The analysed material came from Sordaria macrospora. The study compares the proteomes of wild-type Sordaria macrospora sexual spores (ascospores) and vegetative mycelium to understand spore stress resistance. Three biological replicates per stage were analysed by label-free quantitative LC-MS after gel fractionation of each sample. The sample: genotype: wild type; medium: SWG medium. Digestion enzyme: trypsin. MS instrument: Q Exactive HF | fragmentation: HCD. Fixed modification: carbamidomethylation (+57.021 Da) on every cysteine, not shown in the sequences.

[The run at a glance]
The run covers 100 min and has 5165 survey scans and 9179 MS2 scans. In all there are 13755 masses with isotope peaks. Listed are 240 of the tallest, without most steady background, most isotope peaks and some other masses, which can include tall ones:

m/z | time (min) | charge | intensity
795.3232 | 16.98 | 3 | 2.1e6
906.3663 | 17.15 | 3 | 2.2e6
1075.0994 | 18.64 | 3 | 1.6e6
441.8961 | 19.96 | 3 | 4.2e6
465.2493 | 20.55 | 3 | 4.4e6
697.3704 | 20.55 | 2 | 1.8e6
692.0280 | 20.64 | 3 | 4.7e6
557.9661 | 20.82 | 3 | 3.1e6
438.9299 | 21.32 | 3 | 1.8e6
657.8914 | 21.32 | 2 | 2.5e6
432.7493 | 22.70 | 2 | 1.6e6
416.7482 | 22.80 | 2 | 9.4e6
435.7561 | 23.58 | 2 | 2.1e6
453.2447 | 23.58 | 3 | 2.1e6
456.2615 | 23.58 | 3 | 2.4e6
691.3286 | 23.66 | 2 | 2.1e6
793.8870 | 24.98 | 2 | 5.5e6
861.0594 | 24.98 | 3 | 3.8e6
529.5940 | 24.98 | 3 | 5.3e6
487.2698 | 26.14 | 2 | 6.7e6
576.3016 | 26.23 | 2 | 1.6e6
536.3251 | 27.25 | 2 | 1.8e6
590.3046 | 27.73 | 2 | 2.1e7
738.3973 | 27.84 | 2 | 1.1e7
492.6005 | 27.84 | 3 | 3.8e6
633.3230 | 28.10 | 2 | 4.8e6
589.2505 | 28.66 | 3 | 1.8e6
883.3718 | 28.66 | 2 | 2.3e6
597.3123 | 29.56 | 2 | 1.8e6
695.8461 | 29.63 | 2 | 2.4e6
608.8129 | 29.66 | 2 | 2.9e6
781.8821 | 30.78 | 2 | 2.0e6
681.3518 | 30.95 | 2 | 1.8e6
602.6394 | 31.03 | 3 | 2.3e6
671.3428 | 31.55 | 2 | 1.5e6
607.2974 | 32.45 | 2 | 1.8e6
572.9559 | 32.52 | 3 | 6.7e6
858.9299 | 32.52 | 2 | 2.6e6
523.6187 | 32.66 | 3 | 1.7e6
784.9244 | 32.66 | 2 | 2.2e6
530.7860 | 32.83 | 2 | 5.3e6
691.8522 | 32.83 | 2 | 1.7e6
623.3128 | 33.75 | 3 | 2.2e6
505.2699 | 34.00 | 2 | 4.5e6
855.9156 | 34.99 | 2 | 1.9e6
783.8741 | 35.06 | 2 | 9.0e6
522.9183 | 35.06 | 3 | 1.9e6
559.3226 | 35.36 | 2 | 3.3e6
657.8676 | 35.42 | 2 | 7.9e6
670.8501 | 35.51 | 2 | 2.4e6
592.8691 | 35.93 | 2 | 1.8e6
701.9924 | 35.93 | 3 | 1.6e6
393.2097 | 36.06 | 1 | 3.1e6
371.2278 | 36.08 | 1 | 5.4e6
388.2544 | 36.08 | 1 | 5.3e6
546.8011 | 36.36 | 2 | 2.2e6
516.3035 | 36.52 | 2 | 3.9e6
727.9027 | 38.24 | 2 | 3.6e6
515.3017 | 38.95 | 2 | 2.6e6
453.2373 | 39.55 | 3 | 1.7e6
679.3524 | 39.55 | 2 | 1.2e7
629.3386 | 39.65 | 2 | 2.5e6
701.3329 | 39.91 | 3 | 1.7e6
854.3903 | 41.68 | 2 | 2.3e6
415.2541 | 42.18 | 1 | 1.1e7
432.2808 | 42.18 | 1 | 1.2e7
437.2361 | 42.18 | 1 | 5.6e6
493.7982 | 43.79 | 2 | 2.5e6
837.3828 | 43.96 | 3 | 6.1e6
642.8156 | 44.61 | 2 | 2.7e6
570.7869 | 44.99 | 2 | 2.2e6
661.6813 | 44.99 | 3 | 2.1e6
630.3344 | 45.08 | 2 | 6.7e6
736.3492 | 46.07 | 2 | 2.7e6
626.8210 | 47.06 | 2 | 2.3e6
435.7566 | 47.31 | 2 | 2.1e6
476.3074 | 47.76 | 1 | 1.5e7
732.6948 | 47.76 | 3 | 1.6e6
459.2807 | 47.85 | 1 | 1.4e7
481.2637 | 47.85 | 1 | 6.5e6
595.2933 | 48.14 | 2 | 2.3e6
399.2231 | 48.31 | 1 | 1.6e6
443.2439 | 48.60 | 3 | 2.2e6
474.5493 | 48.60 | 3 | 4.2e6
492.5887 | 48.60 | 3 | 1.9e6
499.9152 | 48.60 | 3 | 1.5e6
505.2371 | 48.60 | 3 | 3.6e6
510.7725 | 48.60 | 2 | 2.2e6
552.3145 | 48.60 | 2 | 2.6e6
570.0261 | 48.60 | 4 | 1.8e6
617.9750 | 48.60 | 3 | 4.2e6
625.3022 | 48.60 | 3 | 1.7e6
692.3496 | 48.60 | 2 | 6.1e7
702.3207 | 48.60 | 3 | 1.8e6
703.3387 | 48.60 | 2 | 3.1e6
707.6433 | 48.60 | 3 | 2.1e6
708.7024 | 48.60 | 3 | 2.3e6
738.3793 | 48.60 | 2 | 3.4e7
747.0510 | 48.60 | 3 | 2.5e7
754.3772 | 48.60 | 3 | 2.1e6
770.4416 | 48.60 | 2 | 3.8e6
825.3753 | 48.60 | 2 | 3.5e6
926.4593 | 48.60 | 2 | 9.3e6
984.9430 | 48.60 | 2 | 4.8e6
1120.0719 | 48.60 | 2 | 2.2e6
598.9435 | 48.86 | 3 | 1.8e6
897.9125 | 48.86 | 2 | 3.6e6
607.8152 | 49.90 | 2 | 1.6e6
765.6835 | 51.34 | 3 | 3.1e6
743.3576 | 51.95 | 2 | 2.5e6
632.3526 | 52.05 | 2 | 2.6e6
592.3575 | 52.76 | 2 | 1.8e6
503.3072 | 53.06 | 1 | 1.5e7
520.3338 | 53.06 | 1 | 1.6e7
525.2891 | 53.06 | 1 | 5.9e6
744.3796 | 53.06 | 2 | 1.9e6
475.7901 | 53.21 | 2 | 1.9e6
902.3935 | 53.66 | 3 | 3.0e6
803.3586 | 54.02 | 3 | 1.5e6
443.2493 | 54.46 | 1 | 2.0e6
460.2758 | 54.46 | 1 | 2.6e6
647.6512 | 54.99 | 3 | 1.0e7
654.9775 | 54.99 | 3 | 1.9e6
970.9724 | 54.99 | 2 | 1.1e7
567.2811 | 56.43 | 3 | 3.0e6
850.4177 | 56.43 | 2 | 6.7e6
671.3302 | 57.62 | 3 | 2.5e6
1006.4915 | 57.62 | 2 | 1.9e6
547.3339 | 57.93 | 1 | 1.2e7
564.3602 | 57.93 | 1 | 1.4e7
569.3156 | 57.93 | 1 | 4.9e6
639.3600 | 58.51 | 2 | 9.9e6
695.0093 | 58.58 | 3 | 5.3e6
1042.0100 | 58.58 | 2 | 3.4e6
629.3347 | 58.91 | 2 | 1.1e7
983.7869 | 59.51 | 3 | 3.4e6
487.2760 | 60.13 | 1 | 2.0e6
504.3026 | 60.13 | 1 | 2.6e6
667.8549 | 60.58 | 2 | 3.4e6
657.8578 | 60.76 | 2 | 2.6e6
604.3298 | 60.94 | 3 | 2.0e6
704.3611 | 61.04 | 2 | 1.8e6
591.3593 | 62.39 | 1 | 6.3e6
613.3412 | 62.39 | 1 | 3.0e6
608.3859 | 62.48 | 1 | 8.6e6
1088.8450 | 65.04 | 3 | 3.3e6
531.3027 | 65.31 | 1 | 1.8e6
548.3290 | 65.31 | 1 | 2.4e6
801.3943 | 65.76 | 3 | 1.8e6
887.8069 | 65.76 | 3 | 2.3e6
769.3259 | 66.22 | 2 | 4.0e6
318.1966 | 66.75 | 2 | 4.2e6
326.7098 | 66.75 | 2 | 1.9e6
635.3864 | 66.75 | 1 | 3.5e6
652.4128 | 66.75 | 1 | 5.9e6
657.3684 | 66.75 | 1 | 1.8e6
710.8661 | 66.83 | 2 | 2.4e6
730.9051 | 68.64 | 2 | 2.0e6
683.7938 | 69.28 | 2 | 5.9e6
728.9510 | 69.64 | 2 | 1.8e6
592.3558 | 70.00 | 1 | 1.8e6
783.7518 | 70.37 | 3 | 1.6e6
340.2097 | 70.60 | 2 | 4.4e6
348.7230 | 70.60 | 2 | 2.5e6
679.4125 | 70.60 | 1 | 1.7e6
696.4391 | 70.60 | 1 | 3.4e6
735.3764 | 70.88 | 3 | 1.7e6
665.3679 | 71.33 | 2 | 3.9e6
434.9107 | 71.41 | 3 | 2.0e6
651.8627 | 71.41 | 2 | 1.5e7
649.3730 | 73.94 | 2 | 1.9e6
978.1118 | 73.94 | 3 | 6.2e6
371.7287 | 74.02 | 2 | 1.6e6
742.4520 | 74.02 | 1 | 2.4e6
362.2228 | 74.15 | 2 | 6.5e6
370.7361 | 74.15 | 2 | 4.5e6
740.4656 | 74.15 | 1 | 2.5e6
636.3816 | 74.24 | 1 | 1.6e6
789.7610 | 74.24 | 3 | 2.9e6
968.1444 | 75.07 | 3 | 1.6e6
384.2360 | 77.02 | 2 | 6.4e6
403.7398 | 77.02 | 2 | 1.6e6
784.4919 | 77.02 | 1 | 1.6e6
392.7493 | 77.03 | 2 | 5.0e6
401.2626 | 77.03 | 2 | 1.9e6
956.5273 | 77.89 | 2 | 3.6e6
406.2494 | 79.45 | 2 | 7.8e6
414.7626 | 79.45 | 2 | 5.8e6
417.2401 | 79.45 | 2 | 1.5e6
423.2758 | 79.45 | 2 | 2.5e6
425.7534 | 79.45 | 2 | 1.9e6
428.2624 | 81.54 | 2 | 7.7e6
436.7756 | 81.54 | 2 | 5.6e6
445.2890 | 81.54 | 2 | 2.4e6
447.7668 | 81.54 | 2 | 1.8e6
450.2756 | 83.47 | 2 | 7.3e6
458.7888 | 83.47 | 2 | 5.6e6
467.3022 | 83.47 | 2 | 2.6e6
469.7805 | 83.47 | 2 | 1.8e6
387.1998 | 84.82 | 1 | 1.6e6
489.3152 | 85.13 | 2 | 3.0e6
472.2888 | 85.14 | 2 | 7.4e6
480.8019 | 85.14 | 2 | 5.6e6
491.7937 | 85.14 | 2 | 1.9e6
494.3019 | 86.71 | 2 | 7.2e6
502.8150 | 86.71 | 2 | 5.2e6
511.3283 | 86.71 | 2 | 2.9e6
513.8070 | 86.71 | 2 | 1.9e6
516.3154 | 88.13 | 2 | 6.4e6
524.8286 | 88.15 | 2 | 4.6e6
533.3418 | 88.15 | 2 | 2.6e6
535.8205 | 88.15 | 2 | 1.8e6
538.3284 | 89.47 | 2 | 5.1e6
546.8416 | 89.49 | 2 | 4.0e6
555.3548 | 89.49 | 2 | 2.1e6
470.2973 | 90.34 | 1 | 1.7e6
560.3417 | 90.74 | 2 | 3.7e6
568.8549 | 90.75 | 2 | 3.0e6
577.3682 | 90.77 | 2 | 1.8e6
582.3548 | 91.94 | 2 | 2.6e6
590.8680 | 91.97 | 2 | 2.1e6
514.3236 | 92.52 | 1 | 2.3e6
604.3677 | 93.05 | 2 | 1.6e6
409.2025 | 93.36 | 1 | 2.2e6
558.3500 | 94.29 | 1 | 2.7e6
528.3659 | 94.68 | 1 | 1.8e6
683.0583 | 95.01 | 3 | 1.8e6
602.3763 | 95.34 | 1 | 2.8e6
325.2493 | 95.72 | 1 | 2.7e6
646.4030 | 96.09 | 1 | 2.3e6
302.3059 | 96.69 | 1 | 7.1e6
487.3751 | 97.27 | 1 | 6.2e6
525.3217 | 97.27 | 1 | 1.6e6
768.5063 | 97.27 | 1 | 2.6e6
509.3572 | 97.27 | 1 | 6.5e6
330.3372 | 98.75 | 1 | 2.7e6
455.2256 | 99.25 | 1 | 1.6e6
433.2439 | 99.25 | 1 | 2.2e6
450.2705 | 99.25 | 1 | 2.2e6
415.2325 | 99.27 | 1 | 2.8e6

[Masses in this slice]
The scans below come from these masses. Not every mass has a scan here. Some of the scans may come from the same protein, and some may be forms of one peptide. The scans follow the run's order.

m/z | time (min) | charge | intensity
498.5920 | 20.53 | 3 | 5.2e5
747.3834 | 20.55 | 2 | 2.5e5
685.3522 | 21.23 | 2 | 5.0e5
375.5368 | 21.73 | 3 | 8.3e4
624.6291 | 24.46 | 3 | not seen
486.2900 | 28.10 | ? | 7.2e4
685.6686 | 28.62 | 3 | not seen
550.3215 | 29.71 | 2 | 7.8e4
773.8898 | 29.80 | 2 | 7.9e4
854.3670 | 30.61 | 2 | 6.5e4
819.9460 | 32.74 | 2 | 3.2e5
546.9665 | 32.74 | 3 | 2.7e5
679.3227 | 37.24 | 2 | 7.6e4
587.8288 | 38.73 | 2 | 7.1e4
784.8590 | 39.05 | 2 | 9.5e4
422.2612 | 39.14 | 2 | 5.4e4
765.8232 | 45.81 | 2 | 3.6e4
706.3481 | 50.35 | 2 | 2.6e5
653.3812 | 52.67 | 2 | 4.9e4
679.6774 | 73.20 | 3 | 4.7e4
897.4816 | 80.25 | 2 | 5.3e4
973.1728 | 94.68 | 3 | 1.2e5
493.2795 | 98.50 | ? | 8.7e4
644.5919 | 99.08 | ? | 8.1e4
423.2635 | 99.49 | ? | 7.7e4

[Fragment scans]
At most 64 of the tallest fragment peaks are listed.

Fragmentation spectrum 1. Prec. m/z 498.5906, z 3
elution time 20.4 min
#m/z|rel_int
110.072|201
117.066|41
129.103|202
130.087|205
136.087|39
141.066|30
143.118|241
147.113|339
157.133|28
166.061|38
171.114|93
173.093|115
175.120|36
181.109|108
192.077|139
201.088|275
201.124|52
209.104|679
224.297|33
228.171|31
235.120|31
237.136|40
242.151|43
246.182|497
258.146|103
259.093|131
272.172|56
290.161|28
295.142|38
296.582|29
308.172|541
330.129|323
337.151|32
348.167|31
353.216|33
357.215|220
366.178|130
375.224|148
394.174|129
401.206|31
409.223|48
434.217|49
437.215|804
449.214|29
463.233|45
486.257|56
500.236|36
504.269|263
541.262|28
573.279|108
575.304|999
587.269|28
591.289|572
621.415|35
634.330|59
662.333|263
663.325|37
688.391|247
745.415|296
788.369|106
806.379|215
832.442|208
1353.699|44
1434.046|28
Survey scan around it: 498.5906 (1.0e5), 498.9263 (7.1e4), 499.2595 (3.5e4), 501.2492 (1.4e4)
Marked peaks:
147.113,y1 +K
246.182,y2 +V
375.224,y3 +E
504.269,y4 +E
575.304,y5 +A
688.391,y6 +L
745.415,y7 +G
832.442,y8 +S
209.104,b2 +AH
308.172,b3 +V
437.215,b4 +E
591.289,b6 +PG
806.379,b9 +ASG
129.103,y1-H2O
130.087,y1-NH3
228.171,y2-H2O
357.215,y3-H2O
486.257,y4-H2O
634.330,y13-H2O++
290.161,b3-H2O
573.279,b6-H2O
366.178,b8-H2O++
788.369,b9-H2O
181.109,a2
409.223,a4
143.118,GL-CO internal
171.114,GL internal
173.093,AE-CO internal
201.088,AE internal
237.136,HV internal
242.151,GLA internal
258.146,SGL internal
259.093,EE internal
330.129,AEE internal
463.233,HVEP internal
110.072,immonium H
ID: AHVEPGASGLAEEVK [almost certain, 99%]
From: Uncharacterized protein (SMACR_06292, A0A8S8ZWH9)

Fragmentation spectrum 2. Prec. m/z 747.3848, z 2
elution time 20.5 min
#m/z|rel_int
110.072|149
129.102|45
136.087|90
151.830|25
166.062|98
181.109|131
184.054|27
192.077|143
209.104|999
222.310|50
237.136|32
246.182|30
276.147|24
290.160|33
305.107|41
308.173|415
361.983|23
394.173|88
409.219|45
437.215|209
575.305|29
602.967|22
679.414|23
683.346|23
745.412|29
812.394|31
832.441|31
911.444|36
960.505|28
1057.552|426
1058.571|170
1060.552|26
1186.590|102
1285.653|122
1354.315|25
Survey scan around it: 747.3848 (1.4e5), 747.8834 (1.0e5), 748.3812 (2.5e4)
The same neutral mass as scan 1, in a different charge state and at about the same time. The peaks in common include that scan's b2, b3, b4, y2, y5, y7 and y8.
Marked peaks:
246.182,y2 +VK
575.305,y5 +AEE
745.412,y7 +GL
832.441,y8 +S
960.505,y10 +GA
1057.552,y11 +P
1186.590,y12 +E
209.104,b2 +AH
308.173,b3 +V
437.215,b4 +E
129.102,y1-H2O
290.160,b3-H2O
181.109,a2
409.219,a4
237.136,HV internal
110.072,immonium H
ID: AHVEPGASGLAEEVK [almost certain, 99%]
From: Uncharacterized protein (SMACR_06292, A0A8S8ZWH9)

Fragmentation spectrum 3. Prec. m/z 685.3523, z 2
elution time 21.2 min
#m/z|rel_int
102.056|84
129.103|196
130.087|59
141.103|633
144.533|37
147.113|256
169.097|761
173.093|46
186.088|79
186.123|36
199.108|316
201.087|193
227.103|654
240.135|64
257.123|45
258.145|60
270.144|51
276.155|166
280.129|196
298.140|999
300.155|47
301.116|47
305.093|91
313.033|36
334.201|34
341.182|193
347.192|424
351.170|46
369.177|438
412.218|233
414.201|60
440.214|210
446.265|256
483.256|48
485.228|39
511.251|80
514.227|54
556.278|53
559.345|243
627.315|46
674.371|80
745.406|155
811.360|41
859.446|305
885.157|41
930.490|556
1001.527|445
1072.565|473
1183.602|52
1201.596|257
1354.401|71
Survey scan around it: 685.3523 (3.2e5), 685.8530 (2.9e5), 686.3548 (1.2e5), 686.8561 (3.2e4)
Marked peaks:
147.113,y1 +K
276.155,y2 +E
347.192,y3 +A
446.265,y4 +V
559.345,y5 +I
674.371,y6 +D
745.406,y7 +A
859.446,y8 +N
930.490,y9 +A
1001.527,y10 +A
1072.565,y11 +A
1201.596,y12 +E
169.097,b2 +AP
298.140,b3 +E
369.177,b4 +A
440.214,b5 +A
511.251,b6 +A
811.360,b9 +NAD
129.103,y1-H2O
130.087,y1-NH3
258.145,y2-H2O
1183.602,y12-H2O
280.129,b3-H2O
351.170,b4-H2O
141.103,a2
270.144,a3
341.182,a4
412.218,a5
483.256,a6
173.093,EA-CO internal
186.088,AN internal
199.108,PE-CO internal
201.087,EA internal
227.103,PE internal
257.123,AAN internal
300.155,ADI internal
301.116,NAD internal
414.201,NADI internal
102.056,immonium E
ID: APEAAANADIVAEK [almost certain, 99%]
From: Uncharacterized protein (SMACR_06292, A0A8S8ZWH9)

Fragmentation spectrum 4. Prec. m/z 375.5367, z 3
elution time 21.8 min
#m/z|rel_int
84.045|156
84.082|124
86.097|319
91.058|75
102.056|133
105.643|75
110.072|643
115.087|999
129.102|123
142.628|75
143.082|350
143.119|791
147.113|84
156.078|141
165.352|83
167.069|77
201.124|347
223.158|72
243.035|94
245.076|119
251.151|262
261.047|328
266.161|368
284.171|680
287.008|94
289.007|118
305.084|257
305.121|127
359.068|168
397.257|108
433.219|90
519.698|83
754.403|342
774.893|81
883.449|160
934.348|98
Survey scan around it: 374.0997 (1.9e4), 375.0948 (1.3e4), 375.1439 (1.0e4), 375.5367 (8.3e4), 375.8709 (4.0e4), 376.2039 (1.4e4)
Marked peaks:
147.113,y1 +K
284.171,y2 +H
397.257,y3 +L
754.403,y6 +DEL
883.449,y7 +E
143.082,b2 +AA
129.102,y1-H2O
266.161,y2-H2O
433.219,y7-H2O++
115.087,a2
223.158,LH-CO internal
245.076,ED internal
251.151,LH internal
84.045,immonium E-H2O
84.082,immonium K-NH3
86.097,immonium L/I
102.056,immonium E
110.072,immonium H
ID: AAVEDELLHK [almost certain, 99%]
From: Uncharacterized protein (SMACR_06292, A0A8S8ZWH9)

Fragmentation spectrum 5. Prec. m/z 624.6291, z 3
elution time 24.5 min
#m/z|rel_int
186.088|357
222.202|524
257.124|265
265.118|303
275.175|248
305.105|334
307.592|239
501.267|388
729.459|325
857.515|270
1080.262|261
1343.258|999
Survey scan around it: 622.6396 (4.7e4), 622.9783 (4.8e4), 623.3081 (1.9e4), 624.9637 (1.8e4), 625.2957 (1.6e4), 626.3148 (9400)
Marked peaks:
275.175,y2 +QK
501.267,y4 +PE
186.088,b2 +AN
257.124,b3 +A
ID: ANAQGSIHVADCFPEQK [highly likely, 90%]
From: Nucleoporin NUP120 (SMACR_04276, A0A8S8ZYE1)

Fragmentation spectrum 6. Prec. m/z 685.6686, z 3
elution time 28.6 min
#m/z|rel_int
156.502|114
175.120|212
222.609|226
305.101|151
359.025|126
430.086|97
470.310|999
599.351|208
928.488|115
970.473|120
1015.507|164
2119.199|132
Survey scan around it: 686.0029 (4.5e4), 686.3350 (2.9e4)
Marked peaks:
175.120,y1 +R
470.310,y4 +PVV
599.351,y5 +E
928.488,y9
1015.507,y10 +S
ID: GDAPSHGFSLASGGSQEPVVR [highly likely, 90%]
From: Importin N-terminal domain-containing protein (SMACR_03497, A0A8S8ZF36)

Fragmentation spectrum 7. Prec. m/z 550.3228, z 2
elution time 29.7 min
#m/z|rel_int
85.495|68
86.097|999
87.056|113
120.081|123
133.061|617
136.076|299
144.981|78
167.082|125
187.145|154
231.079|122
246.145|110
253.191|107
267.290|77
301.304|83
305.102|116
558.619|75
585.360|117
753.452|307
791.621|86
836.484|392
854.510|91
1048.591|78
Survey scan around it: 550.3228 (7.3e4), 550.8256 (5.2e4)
Marked peaks: none
ID: no peptide assigned

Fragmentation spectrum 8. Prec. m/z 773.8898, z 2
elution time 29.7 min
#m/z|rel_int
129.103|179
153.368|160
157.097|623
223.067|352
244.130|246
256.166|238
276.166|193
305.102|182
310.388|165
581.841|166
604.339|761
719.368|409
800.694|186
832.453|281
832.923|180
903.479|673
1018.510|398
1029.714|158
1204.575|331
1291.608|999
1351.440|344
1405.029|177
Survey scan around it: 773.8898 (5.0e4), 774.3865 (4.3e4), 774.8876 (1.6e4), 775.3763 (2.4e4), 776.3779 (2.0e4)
Marked peaks:
276.166,y2 +TR
604.339,y5 +TQV
719.368,y6 +D
832.453,y7 +L
903.479,y8 +A
1018.510,y9 +D
1204.575,y11 +GE
1291.608,y12 +S
157.097,b2 +VG
256.166,b3 +V
129.103,a2
244.130,GVS internal
ID: VGVSGEDALDTQVTR [almost certain, 99%]
From: Nucleoporin NUP120 (SMACR_04276, A0A8S8ZYE1)

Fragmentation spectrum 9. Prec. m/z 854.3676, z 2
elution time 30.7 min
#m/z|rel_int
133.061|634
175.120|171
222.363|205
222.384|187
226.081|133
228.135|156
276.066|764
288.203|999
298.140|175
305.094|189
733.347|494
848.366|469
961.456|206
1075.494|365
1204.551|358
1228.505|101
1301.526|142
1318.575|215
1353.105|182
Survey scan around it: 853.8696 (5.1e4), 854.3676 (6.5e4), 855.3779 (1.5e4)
Marked peaks:
175.120,y1 +R
288.203,y2 +I
733.347,y6
848.366,y7 +D
961.456,y8 +L
1075.494,y9 +N
1204.551,y10 +E
1318.575,y11 +N
276.066,b2 +DC
228.135,LN internal
ID: DCLNENLDSNEDIR selected as M+1 [almost certain, 98%]
From: Importin N-terminal domain-containing protein (SMACR_03497, A0A8S8ZF36)

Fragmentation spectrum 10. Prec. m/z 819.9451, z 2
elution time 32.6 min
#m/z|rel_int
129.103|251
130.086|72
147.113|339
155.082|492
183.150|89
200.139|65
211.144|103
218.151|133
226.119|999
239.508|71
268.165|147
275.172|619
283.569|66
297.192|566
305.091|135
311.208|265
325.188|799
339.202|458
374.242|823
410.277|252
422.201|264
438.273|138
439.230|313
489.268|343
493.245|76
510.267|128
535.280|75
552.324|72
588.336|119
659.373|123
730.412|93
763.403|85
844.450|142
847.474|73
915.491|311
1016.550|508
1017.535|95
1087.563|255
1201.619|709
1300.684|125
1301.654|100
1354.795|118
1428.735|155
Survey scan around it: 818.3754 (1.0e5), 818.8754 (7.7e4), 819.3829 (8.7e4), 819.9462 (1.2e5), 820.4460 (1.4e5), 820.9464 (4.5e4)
Marked peaks:
147.113,y1 +K
218.151,y2 +A
275.172,y3 +G
374.242,y4 +V
489.268,y5 +D
588.336,y6 +V
659.373,y7 +A
730.412,y8 +A
844.450,y9 +N
915.491,y10 +A
1016.550,y11 +T
1087.563,y12 +A
1201.619,y13 +N
1300.684,y14 +V
1428.735,y16 +GA
763.403,y17++ +P
211.144,b2 +IP
268.165,b3 +G
339.202,b4 +A
438.273,b5 +V
552.324,b6 +N
129.103,y1-H2O
130.086,y1-NH3
200.139,y2-H2O
535.280,b6-NH3
183.150,a2
311.208,a4
410.277,a5
155.082,PG internal
226.119,PGA internal
325.188,PGAV internal
439.230,PGAVN internal
510.267,PGAVNA internal
ID: IPGAVNATANAAVDVGAK [almost certain, 99%]
From: Uncharacterized protein (SMACR_06292, A0A8S8ZWH9)

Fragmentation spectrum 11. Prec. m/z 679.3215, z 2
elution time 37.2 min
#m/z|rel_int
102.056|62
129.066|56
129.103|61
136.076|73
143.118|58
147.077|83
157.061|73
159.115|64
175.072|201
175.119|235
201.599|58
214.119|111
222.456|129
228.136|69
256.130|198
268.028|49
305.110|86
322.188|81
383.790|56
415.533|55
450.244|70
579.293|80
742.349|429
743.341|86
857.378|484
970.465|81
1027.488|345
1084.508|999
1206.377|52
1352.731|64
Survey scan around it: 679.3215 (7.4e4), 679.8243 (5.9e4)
Marked peaks:
175.119,y1 +R
322.188,y2 +F
450.244,y3 +Q
579.293,y4 +E
742.349,y5 +Y
857.378,y6 +D
970.465,y7 +L
1027.488,y8 +G
1084.508,y9 +G
175.072,b2 +SS
157.061,b2-H2O
256.130,b3-H2O
147.077,a2
214.119,VGG internal
228.136,GGL internal
102.056,immonium E
136.076,immonium Y
ID: SSVGGLDYEQFR [almost certain, 99%]
From: Nucleoporin NUP120 (SMACR_04276, A0A8S8ZYE1)

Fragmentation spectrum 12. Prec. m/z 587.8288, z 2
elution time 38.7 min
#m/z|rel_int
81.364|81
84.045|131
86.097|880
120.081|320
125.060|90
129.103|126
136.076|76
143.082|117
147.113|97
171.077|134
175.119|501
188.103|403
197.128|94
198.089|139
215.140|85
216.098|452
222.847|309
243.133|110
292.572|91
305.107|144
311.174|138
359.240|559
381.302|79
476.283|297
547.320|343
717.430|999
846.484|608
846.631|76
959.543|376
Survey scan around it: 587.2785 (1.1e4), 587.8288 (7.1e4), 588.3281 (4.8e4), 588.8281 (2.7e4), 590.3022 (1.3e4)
Marked peaks:
175.119,y1 +R
476.283,y4 +STI
547.320,y5 +A
717.430,y7 +GL
959.543,y9 +LE
216.098,b2 +NT
198.089,b2-H2O
311.174,b3-H2O
188.103,a2
197.128,TL-H2O internal
215.140,TL internal
243.133,LE internal
84.045,immonium E-H2O
86.097,immonium L/I
ID: NTLEGLASTIR [almost certain, 99%]
From: Importin N-terminal domain-containing protein (SMACR_03497, A0A8S8ZF36)

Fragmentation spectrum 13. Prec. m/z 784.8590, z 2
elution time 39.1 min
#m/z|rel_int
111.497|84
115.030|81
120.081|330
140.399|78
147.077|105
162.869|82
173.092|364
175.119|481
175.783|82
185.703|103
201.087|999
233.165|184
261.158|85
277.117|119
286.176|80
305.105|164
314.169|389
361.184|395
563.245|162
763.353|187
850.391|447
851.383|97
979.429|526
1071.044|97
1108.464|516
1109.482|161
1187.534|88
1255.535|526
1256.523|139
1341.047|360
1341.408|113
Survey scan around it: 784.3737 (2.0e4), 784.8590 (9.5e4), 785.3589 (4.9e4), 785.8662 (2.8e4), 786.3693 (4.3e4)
Marked peaks:
175.119,y1 +R
361.184,y3 +AD
563.245,y5 +SD
763.353,y7 +SL
850.391,y8 +S
979.429,y9 +E
1108.464,y10 +E
1255.535,y11 +F
201.087,b2 +AE
314.169,b3 +L
173.092,a2
286.176,a3
233.165,LF-CO internal
261.158,LF internal
277.117,FE internal
120.081,immonium F
ID: AELFEESSLSDADR [almost certain, 99%]
From: Nucleoporin NUP120 (SMACR_04276, A0A8S8ZYE1)

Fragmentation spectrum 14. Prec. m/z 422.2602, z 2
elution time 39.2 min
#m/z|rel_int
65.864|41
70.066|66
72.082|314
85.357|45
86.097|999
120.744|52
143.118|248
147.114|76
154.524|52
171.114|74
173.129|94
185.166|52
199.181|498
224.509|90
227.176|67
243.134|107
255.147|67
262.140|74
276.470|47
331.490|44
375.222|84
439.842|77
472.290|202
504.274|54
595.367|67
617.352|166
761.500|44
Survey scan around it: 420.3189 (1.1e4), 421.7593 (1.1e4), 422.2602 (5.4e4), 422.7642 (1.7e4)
Marked peaks:
147.114,y1 +K
262.140,y2 +D
375.222,y3 +L
504.274,y4 +E
617.352,y5 +L
227.176,b2 +LL
199.181,a2
243.134,LE internal
86.097,immonium L/I
ID: LLLELDK [highly likely, 90%]
From: Nucleoporin NUP120 (SMACR_04276, A0A8S8ZYE1)

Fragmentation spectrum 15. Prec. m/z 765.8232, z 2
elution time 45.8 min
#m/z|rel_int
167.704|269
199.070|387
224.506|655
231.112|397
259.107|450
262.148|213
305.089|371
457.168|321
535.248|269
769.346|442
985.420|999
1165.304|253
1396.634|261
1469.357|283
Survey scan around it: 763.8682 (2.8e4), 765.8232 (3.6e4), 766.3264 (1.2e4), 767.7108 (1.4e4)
Marked peaks:
262.148,y2 +SR
535.248,y5 +SGE
769.346,y7 +SF
985.420,y9 +SE
259.107,b2 +[Gln->pyro-Glu]-QF
457.168,b4-H2O
231.112,a2
ID: [Gln->pyro-Glu]-QFESASESFSGESR [highly likely, 90%]
From: Nucleoporin NUP120 (SMACR_04276, A0A8S8ZYE1)

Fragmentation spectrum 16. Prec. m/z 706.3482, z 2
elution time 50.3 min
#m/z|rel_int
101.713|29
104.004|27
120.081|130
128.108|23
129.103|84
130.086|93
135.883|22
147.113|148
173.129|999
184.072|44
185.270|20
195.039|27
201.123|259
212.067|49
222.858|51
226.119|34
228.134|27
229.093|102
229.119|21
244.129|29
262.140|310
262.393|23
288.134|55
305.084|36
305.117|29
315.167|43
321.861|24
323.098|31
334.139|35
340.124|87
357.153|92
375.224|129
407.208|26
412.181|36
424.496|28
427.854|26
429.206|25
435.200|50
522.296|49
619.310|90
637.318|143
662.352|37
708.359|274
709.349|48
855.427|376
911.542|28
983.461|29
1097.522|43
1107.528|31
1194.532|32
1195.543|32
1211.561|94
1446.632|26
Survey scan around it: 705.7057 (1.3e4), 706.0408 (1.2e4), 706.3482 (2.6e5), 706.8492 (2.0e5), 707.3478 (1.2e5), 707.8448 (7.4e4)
Marked peaks: none
ID: no confident match

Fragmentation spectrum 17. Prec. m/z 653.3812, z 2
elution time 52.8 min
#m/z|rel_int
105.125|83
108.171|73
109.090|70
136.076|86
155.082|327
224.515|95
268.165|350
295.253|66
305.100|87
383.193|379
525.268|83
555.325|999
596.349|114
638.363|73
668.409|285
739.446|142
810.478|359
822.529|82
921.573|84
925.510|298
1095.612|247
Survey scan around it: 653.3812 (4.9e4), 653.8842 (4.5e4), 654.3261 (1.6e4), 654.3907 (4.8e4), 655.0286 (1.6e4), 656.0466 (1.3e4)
Marked peaks:
555.325,y5
668.409,y6 +L
739.446,y7 +A
810.478,y8 +A
925.510,y9 +D
1095.612,y11 +GL
268.165,b3 +IPG
155.082,PG internal
383.193,PGLD internal
525.268,PGLDAA internal
ID: IPGLDAALPPVSR [almost certain, 99%]
From: Uncharacterized protein (SMACR_06292, A0A8S8ZWH9)

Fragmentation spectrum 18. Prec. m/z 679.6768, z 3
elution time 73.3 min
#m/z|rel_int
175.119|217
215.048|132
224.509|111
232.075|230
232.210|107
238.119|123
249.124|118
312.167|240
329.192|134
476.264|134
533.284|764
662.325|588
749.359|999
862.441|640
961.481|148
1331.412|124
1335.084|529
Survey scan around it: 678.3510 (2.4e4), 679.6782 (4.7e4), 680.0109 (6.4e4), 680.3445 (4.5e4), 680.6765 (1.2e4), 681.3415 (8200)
Marked peaks:
175.119,y1 +R
329.192,y3 +PG
476.264,y4 +F
533.284,y5 +G
662.325,y6 +E
749.359,y7 +S
862.441,y8 +L
232.075,b2 +AC
312.167,y3-NH3
249.124,FT internal
ID: ACVEIFTPSAVLSEGFPGR [highly likely, 90%]
From: Importin N-terminal domain-containing protein (SMACR_03497, A0A8S8ZF36)

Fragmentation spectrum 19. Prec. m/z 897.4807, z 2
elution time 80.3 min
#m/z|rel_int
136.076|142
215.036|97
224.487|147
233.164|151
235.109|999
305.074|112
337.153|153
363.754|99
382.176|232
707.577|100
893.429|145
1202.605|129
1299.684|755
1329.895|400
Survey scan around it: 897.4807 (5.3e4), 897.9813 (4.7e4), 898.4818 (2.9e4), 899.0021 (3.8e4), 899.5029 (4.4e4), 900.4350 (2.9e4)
Marked peaks:
1299.684,y11
235.109,b2 +YA
382.176,b3 +F
136.076,immonium Y
ID: YAFIPPQVDIQDFLK [about even, 60%]
From: Importin N-terminal domain-containing protein (SMACR_03497, A0A8S8ZF36), if the peptide is right

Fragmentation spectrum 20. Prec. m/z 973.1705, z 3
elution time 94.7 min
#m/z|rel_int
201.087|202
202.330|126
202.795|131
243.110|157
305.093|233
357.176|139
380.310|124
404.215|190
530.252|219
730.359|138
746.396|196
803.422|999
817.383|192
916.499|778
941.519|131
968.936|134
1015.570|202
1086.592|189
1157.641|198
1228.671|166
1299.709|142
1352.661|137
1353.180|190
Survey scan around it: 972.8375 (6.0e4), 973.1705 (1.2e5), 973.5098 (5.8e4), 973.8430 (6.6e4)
Marked peaks:
404.215,y4
746.396,y8
803.422,y9 +G
916.499,y10 +I
1015.570,y11 +V
1086.592,y12 +A
1157.641,y13 +A
1228.671,y14 +A
1299.709,y15 +A
201.087,b2 +AE
530.252,b5 +TDL
730.359,b7 +SL
357.176,ADAV internal
ID: AETDLSLADAVAFAGNAAAAAVIGAATVAADK selected as M+1 [more likely than not, 80%] / AETDLSLADAVAFAGN[Deamidated]AAAAAVIGAATVAADK [less likely, 10%]
From: Uncharacterized protein (SMACR_06292, A0A8S8ZWH9)

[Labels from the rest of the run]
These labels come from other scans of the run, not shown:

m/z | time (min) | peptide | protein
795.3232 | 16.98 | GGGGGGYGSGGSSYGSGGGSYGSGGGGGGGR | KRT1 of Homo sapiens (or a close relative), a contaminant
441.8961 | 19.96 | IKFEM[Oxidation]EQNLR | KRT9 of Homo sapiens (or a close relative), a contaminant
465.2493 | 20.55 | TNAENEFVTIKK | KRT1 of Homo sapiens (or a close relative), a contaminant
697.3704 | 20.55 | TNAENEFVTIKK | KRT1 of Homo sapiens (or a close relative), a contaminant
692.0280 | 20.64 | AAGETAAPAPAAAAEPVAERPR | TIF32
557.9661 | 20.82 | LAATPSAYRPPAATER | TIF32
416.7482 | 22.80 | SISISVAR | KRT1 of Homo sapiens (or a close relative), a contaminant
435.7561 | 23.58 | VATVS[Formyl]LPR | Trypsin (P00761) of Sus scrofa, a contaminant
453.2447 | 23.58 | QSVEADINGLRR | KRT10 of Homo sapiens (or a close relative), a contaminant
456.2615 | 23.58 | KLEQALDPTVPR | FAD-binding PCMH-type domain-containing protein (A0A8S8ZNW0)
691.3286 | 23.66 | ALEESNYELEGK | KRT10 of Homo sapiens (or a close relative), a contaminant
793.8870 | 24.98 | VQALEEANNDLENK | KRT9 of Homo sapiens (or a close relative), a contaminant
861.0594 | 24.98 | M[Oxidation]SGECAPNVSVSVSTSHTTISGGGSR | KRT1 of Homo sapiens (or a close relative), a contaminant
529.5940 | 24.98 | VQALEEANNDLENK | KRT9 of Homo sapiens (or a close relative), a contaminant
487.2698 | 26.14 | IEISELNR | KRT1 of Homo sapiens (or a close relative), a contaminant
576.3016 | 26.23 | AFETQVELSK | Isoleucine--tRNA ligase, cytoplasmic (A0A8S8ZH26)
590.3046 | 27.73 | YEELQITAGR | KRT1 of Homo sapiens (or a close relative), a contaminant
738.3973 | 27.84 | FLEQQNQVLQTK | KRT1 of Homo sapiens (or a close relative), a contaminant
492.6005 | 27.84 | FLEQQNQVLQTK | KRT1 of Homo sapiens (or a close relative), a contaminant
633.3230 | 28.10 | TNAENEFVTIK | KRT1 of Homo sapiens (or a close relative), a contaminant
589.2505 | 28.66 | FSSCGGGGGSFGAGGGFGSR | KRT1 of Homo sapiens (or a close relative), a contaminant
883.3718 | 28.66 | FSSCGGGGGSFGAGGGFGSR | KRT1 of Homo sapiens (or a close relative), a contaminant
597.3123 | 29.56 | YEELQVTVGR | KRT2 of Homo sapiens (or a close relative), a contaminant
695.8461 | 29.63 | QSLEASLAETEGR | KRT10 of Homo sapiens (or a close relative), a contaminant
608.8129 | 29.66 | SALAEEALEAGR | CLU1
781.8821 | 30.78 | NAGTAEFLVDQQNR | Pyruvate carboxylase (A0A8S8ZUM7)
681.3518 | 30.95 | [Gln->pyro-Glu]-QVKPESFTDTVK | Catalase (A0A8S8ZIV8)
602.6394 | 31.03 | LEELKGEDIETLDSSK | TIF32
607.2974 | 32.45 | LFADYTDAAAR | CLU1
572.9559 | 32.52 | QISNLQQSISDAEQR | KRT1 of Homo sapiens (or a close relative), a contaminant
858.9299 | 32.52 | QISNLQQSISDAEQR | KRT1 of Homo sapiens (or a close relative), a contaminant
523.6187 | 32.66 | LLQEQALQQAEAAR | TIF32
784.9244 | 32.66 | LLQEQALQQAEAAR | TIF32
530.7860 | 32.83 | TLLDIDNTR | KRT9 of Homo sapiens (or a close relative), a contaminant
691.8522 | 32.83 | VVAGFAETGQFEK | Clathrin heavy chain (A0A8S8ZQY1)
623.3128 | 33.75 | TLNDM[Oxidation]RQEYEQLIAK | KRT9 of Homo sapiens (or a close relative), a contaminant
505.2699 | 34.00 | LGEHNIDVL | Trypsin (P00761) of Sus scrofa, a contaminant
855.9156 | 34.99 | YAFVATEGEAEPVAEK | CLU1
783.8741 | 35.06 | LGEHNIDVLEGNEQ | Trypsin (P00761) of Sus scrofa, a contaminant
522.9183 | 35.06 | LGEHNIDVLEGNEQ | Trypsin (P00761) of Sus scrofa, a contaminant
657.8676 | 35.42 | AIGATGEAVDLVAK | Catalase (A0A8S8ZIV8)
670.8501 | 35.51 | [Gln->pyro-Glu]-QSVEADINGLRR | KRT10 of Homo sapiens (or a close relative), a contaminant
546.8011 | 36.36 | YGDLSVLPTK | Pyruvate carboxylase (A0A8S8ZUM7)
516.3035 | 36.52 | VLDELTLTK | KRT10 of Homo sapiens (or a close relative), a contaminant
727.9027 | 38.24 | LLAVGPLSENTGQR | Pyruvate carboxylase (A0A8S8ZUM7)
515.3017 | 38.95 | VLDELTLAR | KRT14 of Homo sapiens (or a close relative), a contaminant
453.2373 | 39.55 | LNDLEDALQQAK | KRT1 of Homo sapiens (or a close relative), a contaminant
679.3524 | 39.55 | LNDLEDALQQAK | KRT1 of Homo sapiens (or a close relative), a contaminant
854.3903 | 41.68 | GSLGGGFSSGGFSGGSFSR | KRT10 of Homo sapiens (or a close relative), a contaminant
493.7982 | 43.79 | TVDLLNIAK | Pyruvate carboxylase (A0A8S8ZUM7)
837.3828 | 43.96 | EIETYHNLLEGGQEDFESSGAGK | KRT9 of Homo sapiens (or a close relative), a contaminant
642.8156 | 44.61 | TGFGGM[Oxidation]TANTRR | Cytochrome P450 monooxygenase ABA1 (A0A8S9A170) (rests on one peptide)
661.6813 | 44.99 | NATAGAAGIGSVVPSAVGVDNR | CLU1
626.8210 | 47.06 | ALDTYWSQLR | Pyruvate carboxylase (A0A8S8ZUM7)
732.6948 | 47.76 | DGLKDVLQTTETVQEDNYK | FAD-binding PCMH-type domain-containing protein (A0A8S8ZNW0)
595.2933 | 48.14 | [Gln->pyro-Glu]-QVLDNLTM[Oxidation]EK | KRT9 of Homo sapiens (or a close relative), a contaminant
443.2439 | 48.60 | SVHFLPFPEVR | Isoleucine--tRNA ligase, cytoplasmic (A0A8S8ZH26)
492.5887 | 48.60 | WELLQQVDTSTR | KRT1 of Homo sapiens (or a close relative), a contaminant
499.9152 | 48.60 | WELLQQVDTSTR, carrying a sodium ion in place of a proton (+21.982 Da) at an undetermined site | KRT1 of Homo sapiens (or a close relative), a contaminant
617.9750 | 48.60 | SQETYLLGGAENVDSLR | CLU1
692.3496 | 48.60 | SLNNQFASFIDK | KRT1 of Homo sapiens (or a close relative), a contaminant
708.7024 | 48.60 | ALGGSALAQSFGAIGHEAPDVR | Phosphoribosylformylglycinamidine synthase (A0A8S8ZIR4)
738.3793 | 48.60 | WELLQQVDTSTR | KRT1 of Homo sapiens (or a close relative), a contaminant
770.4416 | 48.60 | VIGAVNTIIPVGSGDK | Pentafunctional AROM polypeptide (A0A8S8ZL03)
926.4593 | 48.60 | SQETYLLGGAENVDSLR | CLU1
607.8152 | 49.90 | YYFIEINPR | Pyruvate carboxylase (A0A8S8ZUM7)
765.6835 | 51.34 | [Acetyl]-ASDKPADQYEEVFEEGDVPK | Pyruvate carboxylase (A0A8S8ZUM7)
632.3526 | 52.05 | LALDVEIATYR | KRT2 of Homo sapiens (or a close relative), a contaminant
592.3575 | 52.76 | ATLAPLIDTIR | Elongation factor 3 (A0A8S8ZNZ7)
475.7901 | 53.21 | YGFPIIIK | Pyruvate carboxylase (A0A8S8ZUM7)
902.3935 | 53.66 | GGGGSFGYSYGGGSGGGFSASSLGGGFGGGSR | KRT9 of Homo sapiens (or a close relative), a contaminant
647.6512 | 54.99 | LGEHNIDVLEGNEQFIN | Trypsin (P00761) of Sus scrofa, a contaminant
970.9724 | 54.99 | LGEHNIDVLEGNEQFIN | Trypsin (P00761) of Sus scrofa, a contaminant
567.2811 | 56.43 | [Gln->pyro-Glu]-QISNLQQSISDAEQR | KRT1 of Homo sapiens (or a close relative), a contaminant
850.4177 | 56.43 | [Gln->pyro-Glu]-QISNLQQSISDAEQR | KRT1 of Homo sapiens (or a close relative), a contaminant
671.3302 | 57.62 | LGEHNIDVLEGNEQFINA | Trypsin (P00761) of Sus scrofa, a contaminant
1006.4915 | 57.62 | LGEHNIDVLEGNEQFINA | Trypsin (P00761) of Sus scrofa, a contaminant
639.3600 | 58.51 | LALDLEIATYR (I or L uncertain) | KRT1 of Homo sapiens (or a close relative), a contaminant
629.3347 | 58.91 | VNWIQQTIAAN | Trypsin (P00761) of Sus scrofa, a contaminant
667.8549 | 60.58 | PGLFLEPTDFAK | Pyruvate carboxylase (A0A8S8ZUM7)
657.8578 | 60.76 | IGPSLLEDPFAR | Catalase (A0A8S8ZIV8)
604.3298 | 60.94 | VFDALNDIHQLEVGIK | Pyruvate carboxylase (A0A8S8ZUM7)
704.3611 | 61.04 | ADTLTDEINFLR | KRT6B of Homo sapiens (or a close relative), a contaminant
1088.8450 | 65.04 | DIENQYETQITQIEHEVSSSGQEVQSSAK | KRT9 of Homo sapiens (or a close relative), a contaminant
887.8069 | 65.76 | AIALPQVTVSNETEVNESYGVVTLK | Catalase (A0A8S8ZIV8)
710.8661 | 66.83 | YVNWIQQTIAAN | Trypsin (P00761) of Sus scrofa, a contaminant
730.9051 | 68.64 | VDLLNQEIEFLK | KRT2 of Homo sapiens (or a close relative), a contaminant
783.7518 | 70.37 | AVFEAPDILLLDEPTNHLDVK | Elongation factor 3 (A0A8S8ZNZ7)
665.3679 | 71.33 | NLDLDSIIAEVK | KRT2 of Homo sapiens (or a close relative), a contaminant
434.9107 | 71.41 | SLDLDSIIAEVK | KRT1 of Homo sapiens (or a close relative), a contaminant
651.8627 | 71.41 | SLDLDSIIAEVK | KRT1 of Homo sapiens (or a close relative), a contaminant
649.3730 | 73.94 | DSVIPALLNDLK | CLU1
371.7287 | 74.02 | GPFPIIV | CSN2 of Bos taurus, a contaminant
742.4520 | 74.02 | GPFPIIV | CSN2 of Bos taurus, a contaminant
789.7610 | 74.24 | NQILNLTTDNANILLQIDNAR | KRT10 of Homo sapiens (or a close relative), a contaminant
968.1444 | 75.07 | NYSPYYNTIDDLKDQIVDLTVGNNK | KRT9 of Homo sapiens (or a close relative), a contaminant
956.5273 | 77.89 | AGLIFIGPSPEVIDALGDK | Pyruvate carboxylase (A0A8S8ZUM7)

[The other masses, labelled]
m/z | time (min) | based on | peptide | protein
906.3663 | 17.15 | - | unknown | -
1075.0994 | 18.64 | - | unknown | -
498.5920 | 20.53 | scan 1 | AHVEPGASGLAEEVK | Uncharacterized protein (A0A8S8ZWH9)
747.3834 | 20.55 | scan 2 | AHVEPGASGLAEEVK | Uncharacterized protein (A0A8S8ZWH9)
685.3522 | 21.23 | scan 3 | APEAAANADIVAEK | Uncharacterized protein (A0A8S8ZWH9)
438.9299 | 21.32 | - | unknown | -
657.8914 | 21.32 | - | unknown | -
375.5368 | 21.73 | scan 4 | AAVEDELLHK | Uncharacterized protein (A0A8S8ZWH9)
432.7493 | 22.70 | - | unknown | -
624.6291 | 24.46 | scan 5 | ANAQGSIHVADCFPEQK | Nucleoporin NUP120 (A0A8S8ZYE1)
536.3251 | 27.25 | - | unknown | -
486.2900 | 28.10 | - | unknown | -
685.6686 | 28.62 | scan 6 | GDAPSHGFSLASGGSQEPVVR | Importin N-terminal domain-containing protein (A0A8S8ZF36)
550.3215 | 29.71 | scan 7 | unknown | -
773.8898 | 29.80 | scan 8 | VGVSGEDALDTQVTR | Nucleoporin NUP120 (A0A8S8ZYE1)
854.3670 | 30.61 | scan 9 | DCLNENLDSNEDIR selected as M+1 | Importin N-terminal domain-containing protein (A0A8S8ZF36)
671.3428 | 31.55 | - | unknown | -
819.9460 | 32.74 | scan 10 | IPGAVNATANAAVDVGAK | Uncharacterized protein (A0A8S8ZWH9)
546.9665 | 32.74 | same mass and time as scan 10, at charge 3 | IPGAVNATANAAVDVGAK | Uncharacterized protein (A0A8S8ZWH9)
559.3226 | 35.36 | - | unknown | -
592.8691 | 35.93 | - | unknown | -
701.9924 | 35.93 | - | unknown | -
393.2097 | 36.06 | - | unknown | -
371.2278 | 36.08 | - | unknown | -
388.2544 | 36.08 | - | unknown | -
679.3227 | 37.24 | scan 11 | SSVGGLDYEQFR | Nucleoporin NUP120 (A0A8S8ZYE1)
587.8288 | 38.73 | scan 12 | NTLEGLASTIR | Importin N-terminal domain-containing protein (A0A8S8ZF36)
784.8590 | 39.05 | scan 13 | AELFEESSLSDADR | Nucleoporin NUP120 (A0A8S8ZYE1)
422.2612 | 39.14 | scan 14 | LLLELDK | Nucleoporin NUP120 (A0A8S8ZYE1)
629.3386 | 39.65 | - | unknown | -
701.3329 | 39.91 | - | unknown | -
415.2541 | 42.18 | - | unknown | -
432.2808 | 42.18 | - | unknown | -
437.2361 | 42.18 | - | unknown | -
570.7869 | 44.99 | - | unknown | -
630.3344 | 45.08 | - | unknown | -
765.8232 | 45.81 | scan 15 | [Gln->pyro-Glu]-QFESASESFSGESR | Nucleoporin NUP120 (A0A8S8ZYE1)
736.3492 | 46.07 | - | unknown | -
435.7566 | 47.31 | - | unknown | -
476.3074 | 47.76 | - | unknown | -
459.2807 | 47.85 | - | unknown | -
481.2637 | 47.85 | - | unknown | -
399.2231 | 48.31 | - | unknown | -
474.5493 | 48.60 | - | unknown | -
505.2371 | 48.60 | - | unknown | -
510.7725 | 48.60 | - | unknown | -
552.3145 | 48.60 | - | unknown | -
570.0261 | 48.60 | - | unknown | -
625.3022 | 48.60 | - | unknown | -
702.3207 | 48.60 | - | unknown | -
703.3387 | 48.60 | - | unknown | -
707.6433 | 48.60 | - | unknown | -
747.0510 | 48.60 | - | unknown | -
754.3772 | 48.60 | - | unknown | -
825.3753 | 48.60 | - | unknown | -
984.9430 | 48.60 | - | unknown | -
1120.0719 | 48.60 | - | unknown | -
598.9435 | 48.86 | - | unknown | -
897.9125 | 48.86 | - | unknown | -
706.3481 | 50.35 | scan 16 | unknown | -
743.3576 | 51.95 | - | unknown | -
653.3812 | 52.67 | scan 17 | IPGLDAALPPVSR | Uncharacterized protein (A0A8S8ZWH9)
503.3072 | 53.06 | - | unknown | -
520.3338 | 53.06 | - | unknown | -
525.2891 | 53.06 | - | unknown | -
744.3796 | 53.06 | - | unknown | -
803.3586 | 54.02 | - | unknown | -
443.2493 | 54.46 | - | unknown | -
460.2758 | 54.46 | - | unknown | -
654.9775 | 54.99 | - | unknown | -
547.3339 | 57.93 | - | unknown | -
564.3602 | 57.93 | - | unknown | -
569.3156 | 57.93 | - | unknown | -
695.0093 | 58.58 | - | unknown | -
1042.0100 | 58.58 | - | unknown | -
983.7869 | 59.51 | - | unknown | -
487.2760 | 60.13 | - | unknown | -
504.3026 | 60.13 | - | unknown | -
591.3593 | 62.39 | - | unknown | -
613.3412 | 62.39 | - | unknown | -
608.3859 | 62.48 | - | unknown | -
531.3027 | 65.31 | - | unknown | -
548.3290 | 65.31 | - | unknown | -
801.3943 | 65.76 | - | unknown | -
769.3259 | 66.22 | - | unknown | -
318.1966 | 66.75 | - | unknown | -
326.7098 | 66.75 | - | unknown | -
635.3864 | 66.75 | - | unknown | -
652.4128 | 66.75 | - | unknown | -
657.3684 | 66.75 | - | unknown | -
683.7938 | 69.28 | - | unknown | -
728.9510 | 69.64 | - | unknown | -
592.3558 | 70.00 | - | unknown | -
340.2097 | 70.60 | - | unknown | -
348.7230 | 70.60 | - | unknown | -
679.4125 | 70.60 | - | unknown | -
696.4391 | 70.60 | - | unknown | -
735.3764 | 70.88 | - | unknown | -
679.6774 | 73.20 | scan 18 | ACVEIFTPSAVLSEGFPGR | Importin N-terminal domain-containing protein (A0A8S8ZF36)
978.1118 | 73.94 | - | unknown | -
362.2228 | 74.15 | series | likely a PEG-type polymer or detergent, one of a series 44.026 Da apart in neutral mass | -
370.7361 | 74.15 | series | likely a PEG-type polymer or detergent, one of a series 44.026 Da apart in neutral mass | -
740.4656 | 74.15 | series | likely a PEG-type polymer or detergent, one of a series 44.026 Da apart in neutral mass | -
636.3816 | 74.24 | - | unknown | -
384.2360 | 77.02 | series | likely a PEG-type polymer or detergent, one of a series 44.026 Da apart in neutral mass | -
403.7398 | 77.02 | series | likely a PEG-type polymer or detergent, one of a series 44.026 Da apart in neutral mass | -
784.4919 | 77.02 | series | likely a PEG-type polymer or detergent, one of a series 44.026 Da apart in neutral mass | -
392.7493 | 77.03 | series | likely a PEG-type polymer or detergent, one of a series 44.026 Da apart in neutral mass | -
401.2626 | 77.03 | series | likely a PEG-type polymer or detergent, one of a series 44.026 Da apart in neutral mass | -
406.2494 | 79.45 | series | likely a PEG-type polymer or detergent, one of a series 44.026 Da apart in neutral mass | -
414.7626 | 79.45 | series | likely a PEG-type polymer or detergent, one of a series 44.026 Da apart in neutral mass | -
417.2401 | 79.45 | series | likely a PEG-type polymer or detergent, one of a series 44.026 Da apart in neutral mass | -
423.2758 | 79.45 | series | likely a PEG-type polymer or detergent, one of a series 44.026 Da apart in neutral mass | -
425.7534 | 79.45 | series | likely a PEG-type polymer or detergent, one of a series 44.026 Da apart in neutral mass | -
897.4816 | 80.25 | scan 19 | YAFIPPQVDIQDFLK (uncertain) | Importin N-terminal domain-containing protein (A0A8S8ZF36), if the peptide is right
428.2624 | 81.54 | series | likely a PEG-type polymer or detergent, one of a series 44.026 Da apart in neutral mass | -
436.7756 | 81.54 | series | likely a PEG-type polymer or detergent, one of a series 44.026 Da apart in neutral mass | -
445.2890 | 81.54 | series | likely a PEG-type polymer or detergent, one of a series 44.026 Da apart in neutral mass | -
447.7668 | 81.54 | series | likely a PEG-type polymer or detergent, one of a series 44.026 Da apart in neutral mass | -
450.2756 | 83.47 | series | likely a PEG-type polymer or detergent, one of a series 44.026 Da apart in neutral mass | -
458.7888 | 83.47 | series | likely a PEG-type polymer or detergent, one of a series 44.026 Da apart in neutral mass | -
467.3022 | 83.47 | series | likely a PEG-type polymer or detergent, one of a series 44.026 Da apart in neutral mass | -
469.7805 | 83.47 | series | likely a PEG-type polymer or detergent, one of a series 44.026 Da apart in neutral mass | -
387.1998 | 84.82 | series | likely a PEG-type polymer or detergent, one of a series 44.026 Da apart in neutral mass | -
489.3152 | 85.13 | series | likely a PEG-type polymer or detergent, one of a series 44.026 Da apart in neutral mass | -
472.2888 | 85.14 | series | likely a PEG-type polymer or detergent, one of a series 44.026 Da apart in neutral mass | -
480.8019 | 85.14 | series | likely a PEG-type polymer or detergent, one of a series 44.026 Da apart in neutral mass | -
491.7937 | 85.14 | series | likely a PEG-type polymer or detergent, one of a series 44.026 Da apart in neutral mass | -
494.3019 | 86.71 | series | likely a PEG-type polymer or detergent, one of a series 44.026 Da apart in neutral mass | -
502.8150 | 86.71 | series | likely a PEG-type polymer or detergent, one of a series 44.026 Da apart in neutral mass | -
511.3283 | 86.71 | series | likely a PEG-type polymer or detergent, one of a series 44.026 Da apart in neutral mass | -
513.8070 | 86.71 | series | likely a PEG-type polymer or detergent, one of a series 44.026 Da apart in neutral mass | -
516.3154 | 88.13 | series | likely a PEG-type polymer or detergent, one of a series 44.026 Da apart in neutral mass | -
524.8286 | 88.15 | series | likely a PEG-type polymer or detergent, one of a series 44.026 Da apart in neutral mass | -
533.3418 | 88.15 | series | likely a PEG-type polymer or detergent, one of a series 44.026 Da apart in neutral mass | -
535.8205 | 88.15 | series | likely a PEG-type polymer or detergent, one of a series 44.026 Da apart in neutral mass | -
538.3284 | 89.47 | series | likely a PEG-type polymer or detergent, one of a series 44.026 Da apart in neutral mass | -
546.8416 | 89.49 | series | likely a PEG-type polymer or detergent, one of a series 44.026 Da apart in neutral mass | -
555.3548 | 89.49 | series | likely a PEG-type polymer or detergent, one of a series 44.026 Da apart in neutral mass | -
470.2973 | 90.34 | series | likely a PEG-type polymer or detergent, one of a series 44.026 Da apart in neutral mass | -
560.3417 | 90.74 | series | likely a PEG-type polymer or detergent, one of a series 44.026 Da apart in neutral mass | -
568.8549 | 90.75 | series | likely a PEG-type polymer or detergent, one of a series 44.026 Da apart in neutral mass | -
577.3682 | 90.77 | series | likely a PEG-type polymer or detergent, one of a series 44.026 Da apart in neutral mass | -
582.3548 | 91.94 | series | likely a PEG-type polymer or detergent, one of a series 44.026 Da apart in neutral mass | -
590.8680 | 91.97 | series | likely a PEG-type polymer or detergent, one of a series 44.026 Da apart in neutral mass | -
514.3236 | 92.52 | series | likely a PEG-type polymer or detergent, one of a series 44.026 Da apart in neutral mass | -
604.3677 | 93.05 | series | likely a PEG-type polymer or detergent, one of a series 44.026 Da apart in neutral mass | -
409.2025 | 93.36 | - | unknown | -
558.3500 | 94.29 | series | likely a PEG-type polymer or detergent, one of a series 44.026 Da apart in neutral mass | -
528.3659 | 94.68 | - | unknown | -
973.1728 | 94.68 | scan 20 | AETDLSLADAVAFAGNAAAAAVIGAATVAADK selected as M+1 (uncertain) | Uncharacterized protein (A0A8S8ZWH9)
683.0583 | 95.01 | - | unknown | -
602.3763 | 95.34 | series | likely a PEG-type polymer or detergent, one of a series 44.026 Da apart in neutral mass | -
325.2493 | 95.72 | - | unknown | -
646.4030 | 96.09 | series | likely a PEG-type polymer or detergent, one of a series 44.026 Da apart in neutral mass | -
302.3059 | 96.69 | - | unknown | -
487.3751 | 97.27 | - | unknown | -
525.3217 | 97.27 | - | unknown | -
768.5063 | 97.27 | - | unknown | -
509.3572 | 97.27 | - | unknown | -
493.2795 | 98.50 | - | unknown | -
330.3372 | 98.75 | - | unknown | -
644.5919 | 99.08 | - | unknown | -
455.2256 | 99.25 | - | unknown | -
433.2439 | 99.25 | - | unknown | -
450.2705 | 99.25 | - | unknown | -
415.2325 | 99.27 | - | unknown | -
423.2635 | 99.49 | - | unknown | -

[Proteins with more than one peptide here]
- Scans 1, 2, 3, 4, 10, 17 and 20: 6 peptides of Uncharacterized protein (SMACR_06292, A0A8S8ZWH9). These scans cover residues 191-203, 255-269, 272-281, 300-331, 350-367 and 646-659 of its 807 residues.
- Scans 5, 8, 11, 13, 14 and 15: 6 peptides of Nucleoporin NUP120 (SMACR_04276, A0A8S8ZYE1). These scans cover residues 329-345, 487-498, 511-517, 596-609, 1072-1086 and 1198-1211 of its 1255 residues.
- Scans 6, 9, 12 and 18: 4 peptides of Importin N-terminal domain-containing protein (SMACR_03497, A0A8S8ZF36). These scans cover residues 49-69, 186-204, 227-240 and 863-873 of its 1275 residues. Scan 19 may belong here too.